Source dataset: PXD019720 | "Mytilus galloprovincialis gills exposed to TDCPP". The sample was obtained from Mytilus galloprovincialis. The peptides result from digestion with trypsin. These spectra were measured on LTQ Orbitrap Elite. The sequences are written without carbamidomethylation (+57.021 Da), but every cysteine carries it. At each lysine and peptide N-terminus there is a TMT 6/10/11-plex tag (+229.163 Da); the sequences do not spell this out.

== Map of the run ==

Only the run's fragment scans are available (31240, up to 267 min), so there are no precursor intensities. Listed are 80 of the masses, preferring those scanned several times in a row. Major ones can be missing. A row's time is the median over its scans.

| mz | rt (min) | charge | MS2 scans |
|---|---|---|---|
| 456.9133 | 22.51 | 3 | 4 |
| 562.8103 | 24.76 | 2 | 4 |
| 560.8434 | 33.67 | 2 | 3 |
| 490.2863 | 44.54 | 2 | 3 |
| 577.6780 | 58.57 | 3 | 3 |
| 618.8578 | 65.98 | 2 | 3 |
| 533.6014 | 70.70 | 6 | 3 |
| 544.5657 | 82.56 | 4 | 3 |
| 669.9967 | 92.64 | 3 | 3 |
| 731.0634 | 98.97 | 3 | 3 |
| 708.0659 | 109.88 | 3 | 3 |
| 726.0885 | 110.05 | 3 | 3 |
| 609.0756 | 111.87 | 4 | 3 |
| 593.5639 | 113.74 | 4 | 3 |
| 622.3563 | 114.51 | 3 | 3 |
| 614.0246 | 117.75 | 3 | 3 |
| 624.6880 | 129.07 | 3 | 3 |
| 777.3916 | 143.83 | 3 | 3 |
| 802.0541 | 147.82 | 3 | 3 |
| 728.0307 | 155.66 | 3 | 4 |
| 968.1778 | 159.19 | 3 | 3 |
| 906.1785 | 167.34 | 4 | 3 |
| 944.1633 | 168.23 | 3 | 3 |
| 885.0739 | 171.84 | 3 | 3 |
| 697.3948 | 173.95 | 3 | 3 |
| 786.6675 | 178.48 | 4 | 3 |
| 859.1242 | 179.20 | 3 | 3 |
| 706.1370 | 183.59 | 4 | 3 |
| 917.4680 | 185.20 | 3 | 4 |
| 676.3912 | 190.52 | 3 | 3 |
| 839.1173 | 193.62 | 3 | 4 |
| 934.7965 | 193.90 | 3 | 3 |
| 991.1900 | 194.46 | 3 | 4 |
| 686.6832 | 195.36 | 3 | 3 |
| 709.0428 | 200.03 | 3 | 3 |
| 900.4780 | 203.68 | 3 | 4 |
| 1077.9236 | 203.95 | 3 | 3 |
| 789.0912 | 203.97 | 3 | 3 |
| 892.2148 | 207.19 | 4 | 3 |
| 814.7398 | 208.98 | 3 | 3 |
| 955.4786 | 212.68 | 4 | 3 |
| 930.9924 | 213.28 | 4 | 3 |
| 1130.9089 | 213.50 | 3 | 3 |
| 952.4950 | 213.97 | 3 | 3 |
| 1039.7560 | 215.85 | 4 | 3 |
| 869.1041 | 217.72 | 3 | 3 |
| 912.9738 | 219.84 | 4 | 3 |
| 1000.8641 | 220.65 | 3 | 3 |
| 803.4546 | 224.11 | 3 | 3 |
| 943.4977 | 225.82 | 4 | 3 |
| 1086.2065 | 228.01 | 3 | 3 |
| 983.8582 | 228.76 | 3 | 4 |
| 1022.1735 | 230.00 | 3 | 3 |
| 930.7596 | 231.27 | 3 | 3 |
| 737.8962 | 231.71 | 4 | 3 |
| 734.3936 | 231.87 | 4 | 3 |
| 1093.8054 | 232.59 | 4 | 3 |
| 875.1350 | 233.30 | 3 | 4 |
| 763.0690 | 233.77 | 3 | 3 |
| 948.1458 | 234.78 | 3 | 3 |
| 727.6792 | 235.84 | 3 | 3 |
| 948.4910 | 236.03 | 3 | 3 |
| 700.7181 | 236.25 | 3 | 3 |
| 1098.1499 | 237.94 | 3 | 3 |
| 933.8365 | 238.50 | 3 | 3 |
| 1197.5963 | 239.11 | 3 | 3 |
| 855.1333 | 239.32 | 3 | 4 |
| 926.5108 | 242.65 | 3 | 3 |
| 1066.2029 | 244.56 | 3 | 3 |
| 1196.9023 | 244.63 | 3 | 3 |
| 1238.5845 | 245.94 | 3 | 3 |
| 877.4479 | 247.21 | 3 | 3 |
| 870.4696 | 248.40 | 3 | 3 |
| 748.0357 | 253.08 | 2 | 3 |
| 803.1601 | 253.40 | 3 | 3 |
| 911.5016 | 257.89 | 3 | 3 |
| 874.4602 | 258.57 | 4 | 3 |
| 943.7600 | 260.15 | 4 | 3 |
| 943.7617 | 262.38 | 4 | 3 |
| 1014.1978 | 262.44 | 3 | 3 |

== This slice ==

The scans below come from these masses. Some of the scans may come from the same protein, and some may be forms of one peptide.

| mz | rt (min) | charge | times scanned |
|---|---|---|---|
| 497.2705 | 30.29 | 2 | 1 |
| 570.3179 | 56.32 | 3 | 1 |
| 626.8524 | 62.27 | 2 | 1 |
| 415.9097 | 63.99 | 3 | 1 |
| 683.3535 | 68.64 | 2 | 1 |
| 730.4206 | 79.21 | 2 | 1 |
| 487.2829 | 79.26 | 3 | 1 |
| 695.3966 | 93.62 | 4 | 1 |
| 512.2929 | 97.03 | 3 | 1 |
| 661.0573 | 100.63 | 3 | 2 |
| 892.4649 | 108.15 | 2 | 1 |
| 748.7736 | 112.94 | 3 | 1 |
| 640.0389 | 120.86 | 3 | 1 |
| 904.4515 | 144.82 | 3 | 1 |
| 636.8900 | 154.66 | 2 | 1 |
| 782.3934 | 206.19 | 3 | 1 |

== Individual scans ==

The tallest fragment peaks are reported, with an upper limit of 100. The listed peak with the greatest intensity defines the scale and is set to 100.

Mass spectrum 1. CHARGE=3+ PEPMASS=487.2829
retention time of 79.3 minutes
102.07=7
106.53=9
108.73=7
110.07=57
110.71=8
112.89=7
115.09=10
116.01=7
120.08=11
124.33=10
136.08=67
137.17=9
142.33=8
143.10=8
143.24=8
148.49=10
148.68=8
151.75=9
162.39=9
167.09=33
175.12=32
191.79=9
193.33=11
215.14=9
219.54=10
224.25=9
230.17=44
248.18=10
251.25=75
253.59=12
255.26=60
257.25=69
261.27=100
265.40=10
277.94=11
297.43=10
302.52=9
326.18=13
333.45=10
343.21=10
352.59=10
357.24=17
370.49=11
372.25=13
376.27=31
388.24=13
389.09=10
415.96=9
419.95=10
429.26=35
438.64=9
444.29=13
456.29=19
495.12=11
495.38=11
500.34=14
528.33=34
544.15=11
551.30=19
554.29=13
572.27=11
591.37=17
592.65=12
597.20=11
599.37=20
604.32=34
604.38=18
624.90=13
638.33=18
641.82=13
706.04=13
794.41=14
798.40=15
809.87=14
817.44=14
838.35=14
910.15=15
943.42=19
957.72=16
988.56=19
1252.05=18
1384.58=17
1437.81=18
Shortlist:
1) AGAVAPCEVK | 0.90
Peak labels: cleaved tag at 230.17, y1 at 376.27, b3 at 429.26, a4 at 500.34, b4 at 528.33, b5 at 599.37, y3 at 604.38

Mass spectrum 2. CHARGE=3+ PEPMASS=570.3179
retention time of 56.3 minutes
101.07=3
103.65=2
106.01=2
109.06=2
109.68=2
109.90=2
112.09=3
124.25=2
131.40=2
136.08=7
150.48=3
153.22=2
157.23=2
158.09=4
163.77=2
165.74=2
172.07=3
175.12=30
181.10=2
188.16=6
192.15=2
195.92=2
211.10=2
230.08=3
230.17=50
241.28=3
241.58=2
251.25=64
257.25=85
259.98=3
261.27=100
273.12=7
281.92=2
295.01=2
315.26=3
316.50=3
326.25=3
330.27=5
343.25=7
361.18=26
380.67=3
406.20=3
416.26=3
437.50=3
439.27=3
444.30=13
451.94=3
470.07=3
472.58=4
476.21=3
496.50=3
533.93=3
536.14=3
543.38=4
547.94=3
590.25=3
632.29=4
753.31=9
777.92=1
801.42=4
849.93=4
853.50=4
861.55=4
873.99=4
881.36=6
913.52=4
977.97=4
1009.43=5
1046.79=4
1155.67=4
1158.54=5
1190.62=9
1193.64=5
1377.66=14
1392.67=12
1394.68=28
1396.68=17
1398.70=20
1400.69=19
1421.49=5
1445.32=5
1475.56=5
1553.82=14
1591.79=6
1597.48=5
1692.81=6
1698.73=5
Shortlist:
1) LKQQYNDADR | 0.90
Peak labels: imm Q at 101.07, imm R-NH3 at 112.09, imm Y at 136.08, y1-NH3 at 158.09, y1 at 175.12, y3++ at 181.10, cleaved tag at 230.17, y2-NH3 at 273.12, a1 at 315.26, b1 at 343.25, y3 at 361.18, y4 at 476.21, y5 at 590.25, y6 at 753.31, y7 at 881.36, y8 at 1009.43

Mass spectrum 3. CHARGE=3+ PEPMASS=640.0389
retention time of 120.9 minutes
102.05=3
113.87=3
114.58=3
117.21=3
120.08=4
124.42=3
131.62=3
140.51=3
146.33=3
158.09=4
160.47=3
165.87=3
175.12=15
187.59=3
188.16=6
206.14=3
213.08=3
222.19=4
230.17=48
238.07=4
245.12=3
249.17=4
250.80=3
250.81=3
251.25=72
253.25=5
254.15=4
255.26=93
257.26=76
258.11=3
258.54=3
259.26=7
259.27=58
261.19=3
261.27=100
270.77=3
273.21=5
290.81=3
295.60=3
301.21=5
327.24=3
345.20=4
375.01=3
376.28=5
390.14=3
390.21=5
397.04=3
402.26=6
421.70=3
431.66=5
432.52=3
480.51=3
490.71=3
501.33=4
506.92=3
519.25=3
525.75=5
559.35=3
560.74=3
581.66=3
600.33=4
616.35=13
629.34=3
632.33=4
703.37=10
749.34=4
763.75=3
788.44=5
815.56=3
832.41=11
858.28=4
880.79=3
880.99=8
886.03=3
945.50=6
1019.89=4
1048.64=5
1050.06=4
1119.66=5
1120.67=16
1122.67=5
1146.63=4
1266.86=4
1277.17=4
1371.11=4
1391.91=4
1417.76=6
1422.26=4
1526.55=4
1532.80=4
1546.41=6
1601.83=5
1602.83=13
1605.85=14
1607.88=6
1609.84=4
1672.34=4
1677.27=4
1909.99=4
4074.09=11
Shortlist:
1) ATVDKLEALEQSR | 0.90
Peak labels: imm E at 102.05, y1-NH3 at 158.09, y1 at 175.12, cleaved tag at 230.17, y2-NH3 at 245.12, a1 at 273.21, b1 at 301.21, y3 at 390.21, b2 at 402.26, b3 at 501.33, y4 at 519.25, b4 at 616.35, y5 at 632.33, y6 at 703.37, y7 at 832.41, y8 at 945.50

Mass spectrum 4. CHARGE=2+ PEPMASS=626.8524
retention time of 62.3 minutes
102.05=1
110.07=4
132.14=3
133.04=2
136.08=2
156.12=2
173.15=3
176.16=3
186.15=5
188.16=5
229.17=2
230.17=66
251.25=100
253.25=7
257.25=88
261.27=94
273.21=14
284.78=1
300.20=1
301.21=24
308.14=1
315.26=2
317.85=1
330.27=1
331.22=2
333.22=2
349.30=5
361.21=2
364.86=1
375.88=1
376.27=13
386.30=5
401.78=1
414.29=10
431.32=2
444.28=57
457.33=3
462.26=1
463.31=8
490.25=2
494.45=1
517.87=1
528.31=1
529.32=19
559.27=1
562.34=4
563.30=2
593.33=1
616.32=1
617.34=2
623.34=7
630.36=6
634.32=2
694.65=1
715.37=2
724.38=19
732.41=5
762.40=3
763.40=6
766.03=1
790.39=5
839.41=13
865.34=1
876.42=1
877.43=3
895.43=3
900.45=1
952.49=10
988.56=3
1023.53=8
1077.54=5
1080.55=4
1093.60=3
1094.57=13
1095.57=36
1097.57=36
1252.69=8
Shortlist:
1) AIDTCSK | 0.99
Peak labels: imm C(cam) at 133.04, cleaved tag at 230.17, a1 at 273.21, b1 at 301.21, y1 at 376.27, a2 at 386.30, b2 at 414.29, y2 at 463.31, b3 at 529.32, y3 at 623.34, b4 at 630.36, y4 at 724.38, a5 at 762.40, b5 at 790.39, y5 at 839.41, b6 at 877.43, y6 at 952.49, p at 1252.69

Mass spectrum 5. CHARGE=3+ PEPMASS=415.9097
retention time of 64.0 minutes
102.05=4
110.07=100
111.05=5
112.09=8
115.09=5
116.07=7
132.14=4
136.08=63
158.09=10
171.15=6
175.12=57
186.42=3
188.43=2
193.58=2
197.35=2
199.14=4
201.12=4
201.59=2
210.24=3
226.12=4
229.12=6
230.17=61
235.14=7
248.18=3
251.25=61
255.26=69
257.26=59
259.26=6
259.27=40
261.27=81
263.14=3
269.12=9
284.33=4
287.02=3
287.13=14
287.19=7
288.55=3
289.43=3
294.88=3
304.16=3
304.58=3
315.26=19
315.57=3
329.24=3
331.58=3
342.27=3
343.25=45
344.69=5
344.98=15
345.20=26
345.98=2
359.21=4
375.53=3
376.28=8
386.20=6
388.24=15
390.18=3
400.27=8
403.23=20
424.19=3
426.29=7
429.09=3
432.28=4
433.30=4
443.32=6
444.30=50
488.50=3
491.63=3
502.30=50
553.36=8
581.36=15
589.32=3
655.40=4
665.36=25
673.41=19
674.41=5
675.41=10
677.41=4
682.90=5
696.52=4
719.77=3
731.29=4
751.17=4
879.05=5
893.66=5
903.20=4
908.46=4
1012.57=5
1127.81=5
Shortlist:
1) ITHYVVER | 0.98
Peak labels: imm E at 102.05, imm H at 110.07, imm R-NH3 at 112.09, imm Y at 136.08, y1-NH3 at 158.09, internal VV-CO at 171.15, y1 at 175.12, internal VV at 199.14, internal VE-CO at 201.12, internal VE at 229.12, cleaved tag at 230.17, internal YV-CO at 235.14, internal YV at 263.14, y2-NH3 at 287.13, y2 at 304.16, a1 at 315.26, b1 at 343.25, y3-NH3 at 386.20, y3 at 403.23, b2-H2O at 426.29, b2 at 444.30, y4 at 502.30, a3 at 553.36, b3 at 581.36, y5 at 665.36

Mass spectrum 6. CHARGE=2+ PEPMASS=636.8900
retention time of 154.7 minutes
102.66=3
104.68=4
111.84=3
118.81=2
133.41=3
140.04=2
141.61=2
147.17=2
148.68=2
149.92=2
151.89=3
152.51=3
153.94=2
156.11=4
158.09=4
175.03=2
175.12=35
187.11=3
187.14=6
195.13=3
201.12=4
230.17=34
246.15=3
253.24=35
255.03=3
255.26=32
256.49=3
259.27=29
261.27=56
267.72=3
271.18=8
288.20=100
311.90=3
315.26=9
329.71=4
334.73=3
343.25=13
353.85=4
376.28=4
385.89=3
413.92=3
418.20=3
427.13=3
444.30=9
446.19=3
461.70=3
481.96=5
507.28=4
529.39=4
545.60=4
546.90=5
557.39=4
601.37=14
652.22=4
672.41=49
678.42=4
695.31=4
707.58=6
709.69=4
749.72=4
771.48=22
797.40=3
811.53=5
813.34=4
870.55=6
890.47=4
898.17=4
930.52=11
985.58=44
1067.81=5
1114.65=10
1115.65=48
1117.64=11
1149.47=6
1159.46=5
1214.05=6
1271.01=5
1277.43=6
Shortlist:
1) LTIDVVDIR | 0.99
Peak labels: y1-NH3 at 158.09, y1 at 175.12, cleaved tag at 230.17, y2-NH3 at 271.18, y2 at 288.20, a1 at 315.26, b1 at 343.25, b2 at 444.30, a3 at 529.39, b3 at 557.39, y5 at 601.37, b4 at 672.41, b5 at 771.48, b6 at 870.55, y8 at 930.52, b7 at 985.58

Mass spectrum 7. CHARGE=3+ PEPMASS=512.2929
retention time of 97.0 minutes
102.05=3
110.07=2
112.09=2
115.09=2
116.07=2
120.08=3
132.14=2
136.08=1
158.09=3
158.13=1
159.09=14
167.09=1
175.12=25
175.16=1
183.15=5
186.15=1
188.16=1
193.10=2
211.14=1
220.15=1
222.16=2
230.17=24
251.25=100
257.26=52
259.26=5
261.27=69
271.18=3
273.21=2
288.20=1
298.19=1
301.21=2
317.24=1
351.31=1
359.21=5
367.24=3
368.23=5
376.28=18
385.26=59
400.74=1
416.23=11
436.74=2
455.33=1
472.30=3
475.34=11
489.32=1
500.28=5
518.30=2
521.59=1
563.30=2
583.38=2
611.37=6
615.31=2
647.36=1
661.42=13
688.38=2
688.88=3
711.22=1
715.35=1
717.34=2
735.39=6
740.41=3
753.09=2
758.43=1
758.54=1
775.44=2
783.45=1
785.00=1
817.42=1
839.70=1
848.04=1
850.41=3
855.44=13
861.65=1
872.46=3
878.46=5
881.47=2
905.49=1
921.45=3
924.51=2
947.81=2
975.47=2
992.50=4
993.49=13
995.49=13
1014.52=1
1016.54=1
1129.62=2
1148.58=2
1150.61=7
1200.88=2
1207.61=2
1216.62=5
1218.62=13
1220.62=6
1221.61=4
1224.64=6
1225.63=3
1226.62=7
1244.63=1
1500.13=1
Shortlist:
1) ADFKDDPLR | 0.99
Peak labels: imm R-NH3 at 112.09, imm F at 120.08, y1-NH3 at 158.09, y1 at 175.12, cleaved tag at 230.17, y2-NH3 at 271.18, a1 at 273.21, y2 at 288.20, b1 at 301.21, y3-H2O at 367.24, y3-NH3 at 368.23, y3 at 385.26, b2 at 416.23, y4 at 500.28, b5++ at 518.30, b3 at 563.30, y5 at 615.31, internal DFKD at 735.39, b6 at 1150.61

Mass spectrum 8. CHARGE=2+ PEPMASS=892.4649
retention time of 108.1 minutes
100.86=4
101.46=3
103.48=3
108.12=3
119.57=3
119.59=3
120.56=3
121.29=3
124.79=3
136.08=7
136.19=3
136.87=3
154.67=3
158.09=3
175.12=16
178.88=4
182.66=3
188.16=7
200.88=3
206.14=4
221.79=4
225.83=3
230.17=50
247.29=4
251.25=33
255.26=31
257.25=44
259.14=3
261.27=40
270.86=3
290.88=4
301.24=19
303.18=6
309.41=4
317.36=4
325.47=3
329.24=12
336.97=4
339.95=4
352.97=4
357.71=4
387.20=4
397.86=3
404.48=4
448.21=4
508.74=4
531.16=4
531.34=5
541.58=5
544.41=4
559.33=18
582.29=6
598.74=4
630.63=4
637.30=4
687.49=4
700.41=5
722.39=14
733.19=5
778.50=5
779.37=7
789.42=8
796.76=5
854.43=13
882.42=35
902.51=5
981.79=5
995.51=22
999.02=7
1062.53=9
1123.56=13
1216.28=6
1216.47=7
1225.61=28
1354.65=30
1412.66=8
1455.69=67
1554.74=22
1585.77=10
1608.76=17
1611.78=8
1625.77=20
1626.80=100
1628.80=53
Shortlist:
1) VTEYCLQTGVTGAR | 0.99
Peak labels: imm Y at 136.08, y1-NH3 at 158.09, y1 at 175.12, cleaved tag at 230.17, a1 at 301.24, y3 at 303.18, b1 at 329.24, y4-NH3 at 387.20, a3 at 531.34, b3 at 559.33, b4 at 722.39, y8 at 789.42, a5 at 854.43, b5 at 882.42, y9 at 902.51, b6 at 995.51, y10 at 1062.53, b7 at 1123.56, y11 at 1225.61, y12 at 1354.65, y13 at 1455.69

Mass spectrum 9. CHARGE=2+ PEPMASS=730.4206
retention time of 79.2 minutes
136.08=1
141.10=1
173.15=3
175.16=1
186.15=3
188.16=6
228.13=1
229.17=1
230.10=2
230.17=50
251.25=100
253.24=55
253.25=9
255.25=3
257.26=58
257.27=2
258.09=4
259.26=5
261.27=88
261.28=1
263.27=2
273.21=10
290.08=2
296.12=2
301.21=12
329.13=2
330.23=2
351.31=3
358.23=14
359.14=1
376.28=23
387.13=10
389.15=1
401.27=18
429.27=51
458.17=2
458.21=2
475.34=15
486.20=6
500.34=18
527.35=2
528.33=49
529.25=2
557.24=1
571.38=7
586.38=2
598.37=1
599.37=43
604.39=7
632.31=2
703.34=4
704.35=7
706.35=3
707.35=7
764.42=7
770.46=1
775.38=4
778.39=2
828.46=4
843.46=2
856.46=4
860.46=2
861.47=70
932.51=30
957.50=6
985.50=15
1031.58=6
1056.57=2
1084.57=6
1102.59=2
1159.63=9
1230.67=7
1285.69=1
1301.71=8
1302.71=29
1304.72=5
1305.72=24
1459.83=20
Same neutral mass as scan 1, in a different charge state and at about the same time. Shared peaks include that scan's b3, b4, b5, y1 and y3.
Shortlist:
1) AGAVAPCEVK | 0.99
Peak labels: internal GAV at 228.13, internal PC-CO at 230.10, cleaved tag at 230.17, internal PC at 258.09, a1 at 273.21, internal CE at 290.08, b1 at 301.21, internal APC at 329.13, a2 at 330.23, b2 at 358.23, y1 at 376.28, internal PCE at 387.13, internal CEV at 389.15, a3 at 401.27, b3 at 429.27, internal APCE at 458.17, y2 at 475.34, internal PCEV at 486.20, a4 at 500.34, b4 at 528.33, a5 at 571.38, y3-H2O at 586.38, b5 at 599.37, y3 at 604.39, y4 at 764.42, a7 at 828.46, y5-H2O at 843.46, b7 at 856.46, y5 at 861.47, y6 at 932.51, a8 at 957.50, b8 at 985.50, y7 at 1031.58, a9 at 1056.57, b9 at 1084.57, y9 at 1159.63, p at 1459.83

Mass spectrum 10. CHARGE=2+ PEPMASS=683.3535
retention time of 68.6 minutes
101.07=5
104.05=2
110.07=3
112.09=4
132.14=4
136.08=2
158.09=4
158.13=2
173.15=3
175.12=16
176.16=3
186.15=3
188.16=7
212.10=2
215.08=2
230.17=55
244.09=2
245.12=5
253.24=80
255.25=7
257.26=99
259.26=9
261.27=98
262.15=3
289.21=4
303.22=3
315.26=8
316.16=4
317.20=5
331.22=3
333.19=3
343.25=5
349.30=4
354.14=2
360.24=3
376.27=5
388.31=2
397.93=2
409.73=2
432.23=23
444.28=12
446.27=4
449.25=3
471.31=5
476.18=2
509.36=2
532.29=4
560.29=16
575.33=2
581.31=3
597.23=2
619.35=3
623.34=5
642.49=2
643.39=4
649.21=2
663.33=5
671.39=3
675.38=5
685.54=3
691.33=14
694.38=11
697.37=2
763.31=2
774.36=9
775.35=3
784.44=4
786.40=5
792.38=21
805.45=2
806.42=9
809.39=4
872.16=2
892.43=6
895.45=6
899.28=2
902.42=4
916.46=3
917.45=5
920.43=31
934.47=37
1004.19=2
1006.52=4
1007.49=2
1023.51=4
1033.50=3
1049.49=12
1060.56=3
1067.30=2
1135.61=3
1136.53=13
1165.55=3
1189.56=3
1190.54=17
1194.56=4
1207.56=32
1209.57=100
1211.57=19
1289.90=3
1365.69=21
Shortlist:
1) SDQMTQIASR | 0.99
Peak labels: imm Q at 101.07, imm M at 104.05, imm R-NH3 at 112.09, y1-NH3 at 158.09, y1 at 175.12, cleaved tag at 230.17, y2-NH3 at 245.12, y2 at 262.15, a1 at 289.21, y3-NH3 at 316.16, b1 at 317.20, y3 at 333.19, b2 at 432.23, y4 at 446.27, internal DQMT at 476.18, a3 at 532.29, b3 at 560.29, a4 at 663.33, y6 at 675.38, b4 at 691.33, b5-H2O at 774.36, b5-NH3 at 775.35, b5 at 792.38, y7 at 806.42, a6 at 892.43, b6-H2O at 902.42, y8-H2O at 916.46, y8-NH3 at 917.45, b6 at 920.43, y8 at 934.47, y9 at 1049.49, p at 1365.69

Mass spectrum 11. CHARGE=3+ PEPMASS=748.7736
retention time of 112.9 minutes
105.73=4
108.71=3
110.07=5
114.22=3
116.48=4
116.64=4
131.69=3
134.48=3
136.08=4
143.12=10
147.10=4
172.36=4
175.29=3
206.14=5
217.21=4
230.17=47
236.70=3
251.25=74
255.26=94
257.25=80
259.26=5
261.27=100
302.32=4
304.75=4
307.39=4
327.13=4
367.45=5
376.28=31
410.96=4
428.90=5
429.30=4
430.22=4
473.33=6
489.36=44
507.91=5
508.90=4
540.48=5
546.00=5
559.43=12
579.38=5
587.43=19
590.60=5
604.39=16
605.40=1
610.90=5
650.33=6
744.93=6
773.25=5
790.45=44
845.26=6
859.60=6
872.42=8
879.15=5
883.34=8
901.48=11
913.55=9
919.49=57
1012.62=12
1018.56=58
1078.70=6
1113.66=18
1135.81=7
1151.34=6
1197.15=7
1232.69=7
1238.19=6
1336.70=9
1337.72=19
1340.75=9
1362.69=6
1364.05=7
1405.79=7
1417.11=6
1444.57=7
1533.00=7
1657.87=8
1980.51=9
Shortlist:
1) KPDNVTIVEGEDLK | 0.99
Peak labels: cleaved tag at 230.17, internal PDN at 327.13, y1 at 376.28, y2 at 489.36, a1 at 559.43, b1 at 587.43, y3 at 604.39, y5 at 790.45, y6-H2O at 901.48, b4 at 913.55, y6 at 919.49, b5 at 1012.62, y7 at 1018.56, b6 at 1113.66, y9 at 1232.69, y13 at 1657.87

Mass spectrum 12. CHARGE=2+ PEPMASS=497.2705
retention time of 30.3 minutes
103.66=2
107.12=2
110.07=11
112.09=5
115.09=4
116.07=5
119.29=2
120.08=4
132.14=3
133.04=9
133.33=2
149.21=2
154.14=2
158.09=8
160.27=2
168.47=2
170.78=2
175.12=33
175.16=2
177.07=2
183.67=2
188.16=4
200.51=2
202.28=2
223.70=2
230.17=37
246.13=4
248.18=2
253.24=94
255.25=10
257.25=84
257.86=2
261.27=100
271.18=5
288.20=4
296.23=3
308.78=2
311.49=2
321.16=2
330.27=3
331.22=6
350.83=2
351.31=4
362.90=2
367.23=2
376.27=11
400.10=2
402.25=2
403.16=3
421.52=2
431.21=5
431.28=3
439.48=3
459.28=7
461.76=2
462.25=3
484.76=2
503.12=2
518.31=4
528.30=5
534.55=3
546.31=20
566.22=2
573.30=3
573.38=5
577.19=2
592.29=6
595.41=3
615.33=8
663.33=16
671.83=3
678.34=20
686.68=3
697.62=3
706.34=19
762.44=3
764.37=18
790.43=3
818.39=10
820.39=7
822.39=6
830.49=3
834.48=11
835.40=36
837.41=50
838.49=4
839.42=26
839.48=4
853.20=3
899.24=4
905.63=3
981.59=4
Shortlist:
1) TAGSCIR | 0.80
2) another sequence or form | 0.20
Peak labels: imm R-NH3 at 112.09, imm C(cam) at 133.04, y1-NH3 at 158.09, y1 at 175.12, cleaved tag at 230.17, y2-NH3 at 271.18, y2 at 288.20, b1 at 331.22, b2 at 402.25, y3-NH3 at 431.21, a3 at 431.28, b3 at 459.28, a4 at 518.31, b4-H2O at 528.30, b4 at 546.31, y5 at 592.29, y6 at 663.33, a5 at 678.34, b5 at 706.34

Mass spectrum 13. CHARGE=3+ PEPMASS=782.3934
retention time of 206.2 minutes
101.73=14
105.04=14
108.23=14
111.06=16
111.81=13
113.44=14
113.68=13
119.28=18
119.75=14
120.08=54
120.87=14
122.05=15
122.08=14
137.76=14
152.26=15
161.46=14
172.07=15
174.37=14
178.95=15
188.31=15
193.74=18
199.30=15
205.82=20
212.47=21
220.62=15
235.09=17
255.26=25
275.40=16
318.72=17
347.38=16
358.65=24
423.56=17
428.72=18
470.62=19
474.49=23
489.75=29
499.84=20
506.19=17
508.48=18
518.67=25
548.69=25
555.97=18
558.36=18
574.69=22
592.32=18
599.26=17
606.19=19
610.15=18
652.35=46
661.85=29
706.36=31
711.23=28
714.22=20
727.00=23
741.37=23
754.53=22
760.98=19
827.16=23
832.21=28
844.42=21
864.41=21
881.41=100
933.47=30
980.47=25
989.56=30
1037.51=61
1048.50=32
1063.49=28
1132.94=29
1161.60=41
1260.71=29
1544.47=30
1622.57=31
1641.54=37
Shortlist:
1) ATYSN(+0.98)GGVGFIDNIVMETAR | 0.80
2) another sequence or form | 0.20
Peak labels: imm F at 120.08, b4 at 652.35, y6 at 706.36, b7-NH3 at 864.41, b7 at 881.41, y8 at 933.47, b8 at 980.47, b9 at 1037.51, y9 at 1048.50, y10 at 1161.60

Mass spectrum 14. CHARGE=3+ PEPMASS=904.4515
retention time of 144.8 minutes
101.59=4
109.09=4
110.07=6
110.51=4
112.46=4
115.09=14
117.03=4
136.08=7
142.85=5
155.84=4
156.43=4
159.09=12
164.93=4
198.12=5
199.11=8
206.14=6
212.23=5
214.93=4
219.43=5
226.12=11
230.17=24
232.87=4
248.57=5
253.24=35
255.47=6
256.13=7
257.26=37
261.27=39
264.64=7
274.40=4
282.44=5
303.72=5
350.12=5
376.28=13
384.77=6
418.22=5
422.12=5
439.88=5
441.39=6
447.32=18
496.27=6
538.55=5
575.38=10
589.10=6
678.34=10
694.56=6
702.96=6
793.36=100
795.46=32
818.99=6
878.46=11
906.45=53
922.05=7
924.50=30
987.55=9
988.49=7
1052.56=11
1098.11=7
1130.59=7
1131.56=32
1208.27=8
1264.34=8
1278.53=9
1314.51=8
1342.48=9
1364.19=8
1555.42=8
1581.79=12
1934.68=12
Shortlist:
1) TTMDDLPQPTGSWQEGYQAK | 0.99
Peak labels: imm Y at 136.08, imm W at 159.09, internal PQ-CO at 198.12, internal PT at 199.11, internal PQ at 226.12, cleaved tag at 230.17, internal PTG at 256.13, y1 at 376.28, y2 at 447.32, y3 at 575.38, b4 at 678.34, b5 at 793.36, y5 at 795.46, a6 at 878.46, b6 at 906.45, y6 at 924.50, y7 at 1052.56, b8 at 1131.56

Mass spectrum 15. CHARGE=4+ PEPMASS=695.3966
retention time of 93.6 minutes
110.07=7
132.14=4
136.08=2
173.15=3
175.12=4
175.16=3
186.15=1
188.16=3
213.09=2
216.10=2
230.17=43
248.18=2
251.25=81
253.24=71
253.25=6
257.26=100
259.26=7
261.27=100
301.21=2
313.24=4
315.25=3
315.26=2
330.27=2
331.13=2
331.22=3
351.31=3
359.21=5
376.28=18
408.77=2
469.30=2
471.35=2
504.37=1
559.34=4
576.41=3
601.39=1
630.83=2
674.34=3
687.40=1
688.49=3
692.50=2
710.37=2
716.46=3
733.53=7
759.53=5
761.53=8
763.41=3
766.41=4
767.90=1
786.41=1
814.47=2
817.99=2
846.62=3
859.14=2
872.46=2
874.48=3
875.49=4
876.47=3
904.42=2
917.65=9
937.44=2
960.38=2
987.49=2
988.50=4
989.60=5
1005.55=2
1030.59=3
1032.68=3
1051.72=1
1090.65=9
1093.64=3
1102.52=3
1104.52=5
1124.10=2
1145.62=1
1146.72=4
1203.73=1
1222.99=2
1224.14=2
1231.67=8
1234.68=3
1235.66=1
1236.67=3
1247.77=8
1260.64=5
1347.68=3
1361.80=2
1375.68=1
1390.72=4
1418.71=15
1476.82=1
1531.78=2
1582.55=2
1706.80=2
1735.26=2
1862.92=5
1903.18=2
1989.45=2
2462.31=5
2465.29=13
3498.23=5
Shortlist:
1) EKQADDDSALTNDALKK | 0.90
Peak labels: cleaved tag at 230.17, a1 at 331.22, b1 at 359.21, y1 at 376.28, b7++ at 630.83, b8++ at 674.34, b2 at 716.46, y2 at 733.53, b10++ at 766.41, y3 at 846.62, y4 at 917.65, b5 at 1030.59, y5 at 1032.68, b6 at 1145.62, y6 at 1146.72, y7 at 1247.77, b7 at 1260.64, b8 at 1347.68, a9 at 1390.72, b9 at 1418.71, b10 at 1531.78

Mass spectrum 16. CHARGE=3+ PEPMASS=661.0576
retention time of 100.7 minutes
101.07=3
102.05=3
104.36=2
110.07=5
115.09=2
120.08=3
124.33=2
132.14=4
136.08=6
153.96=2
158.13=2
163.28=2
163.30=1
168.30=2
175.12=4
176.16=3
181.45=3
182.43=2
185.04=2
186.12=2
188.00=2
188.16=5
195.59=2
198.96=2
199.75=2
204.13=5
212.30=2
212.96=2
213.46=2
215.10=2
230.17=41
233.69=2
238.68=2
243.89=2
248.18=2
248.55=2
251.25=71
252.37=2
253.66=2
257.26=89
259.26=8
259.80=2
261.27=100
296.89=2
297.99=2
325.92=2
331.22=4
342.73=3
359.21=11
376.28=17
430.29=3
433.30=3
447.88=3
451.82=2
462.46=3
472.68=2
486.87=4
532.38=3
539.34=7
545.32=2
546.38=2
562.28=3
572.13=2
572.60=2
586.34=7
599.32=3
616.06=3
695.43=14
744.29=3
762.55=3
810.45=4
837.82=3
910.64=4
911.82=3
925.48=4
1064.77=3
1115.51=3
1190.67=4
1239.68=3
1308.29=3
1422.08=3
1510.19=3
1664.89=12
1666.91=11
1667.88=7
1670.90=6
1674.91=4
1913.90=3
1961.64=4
Shortlist:
1) EVQLKDDGVYK | 0.90
Peak labels: imm Q at 101.07, imm E at 102.05, imm Y at 136.08, cleaved tag at 230.17, a1 at 331.22, b1 at 359.21, y1 at 376.28, a2 at 430.29, y2 at 539.34, b3 at 586.34, y4 at 695.43, y5 at 810.45, y6 at 925.48

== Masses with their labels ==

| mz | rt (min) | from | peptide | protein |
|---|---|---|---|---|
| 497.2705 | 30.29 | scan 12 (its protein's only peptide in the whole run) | TAGSCIR (uncertain) | SEC14-like protein 2 (A0A8B6CWH3), if the peptide is right (rests on one peptide) |
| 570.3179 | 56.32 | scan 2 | LKQQYNDADR | Laminin, gamma 1 (A0A8B6GPC6) |
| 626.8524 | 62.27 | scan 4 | AIDTCSK | Cilia- and flagella-associated protein 54 (A0A8B6BSB9) |
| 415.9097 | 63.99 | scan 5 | ITHYVVER | non-specific serine/threonine protein kinase (A0A8B6EEP5) |
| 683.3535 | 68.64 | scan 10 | SDQMTQIASR | Laminin, gamma 1 (A0A8B6GPC6) |
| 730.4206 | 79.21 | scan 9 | AGAVAPCEVK | 60S acidic ribosomal protein P0 (B6ZCB2) |
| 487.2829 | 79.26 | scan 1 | AGAVAPCEVK | 60S acidic ribosomal protein P0 (B6ZCB2) |
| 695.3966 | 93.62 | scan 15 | EKQADDDSALTNDALKK | Laminin, gamma 1 (A0A8B6GPC6) |
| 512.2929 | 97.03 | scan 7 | ADFKDDPLR | Uncharacterized protein (A0A8B6BMQ0) |
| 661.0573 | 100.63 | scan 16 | EVQLKDDGVYK | Hemicentin (A0A8B6D6P0) |
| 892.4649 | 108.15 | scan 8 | VTEYCLQTGVTGAR | Laminin, gamma 1 (A0A8B6GPC6) |
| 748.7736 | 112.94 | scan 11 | KPDNVTIVEGEDLK | non-specific serine/threonine protein kinase (A0A8B6EEP5) |
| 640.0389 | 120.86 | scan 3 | ATVDKLEALEQSR | non-specific serine/threonine protein kinase (A0A8B6EEP5) |
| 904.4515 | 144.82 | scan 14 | TTMDDLPQPTGSWQEGYQAK | Deltamethrin resistance protein prag01 domain-containing protein (A0A8B6CSF1) |
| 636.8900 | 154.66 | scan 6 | LTIDVVDIR | Hemicentin (A0A8B6D6P0) |
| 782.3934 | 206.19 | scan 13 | ATYSN(+0.98)GGVGFIDNIVMETAR (uncertain) | Laminin, gamma 1 (A0A8B6GPC6), if the peptide is right |

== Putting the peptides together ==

- Scans 2, 8, 10 and 15: 4 peptides of Laminin, gamma 1 (MGAL_10B079776, A0A8B6GPC6). These scans cover residues 93-106, 1202-1211, 1261-1270 and 1510-1526 of its 1643 residues. Scan 13 may belong here too.
- Scans 3, 5 and 11: 3 peptides of non-specific serine/threonine protein kinase (MGAL_10B021125, A0A8B6EEP5). These scans cover residues 876-889, 1063-1075 and 3381-3388 of its 4830 residues.
- Scans 6 and 16: 2 peptides of Hemicentin (MGAL_10B080493, A0A8B6D6P0). These scans cover residues 794-802 and 893-903 of its 2015 residues.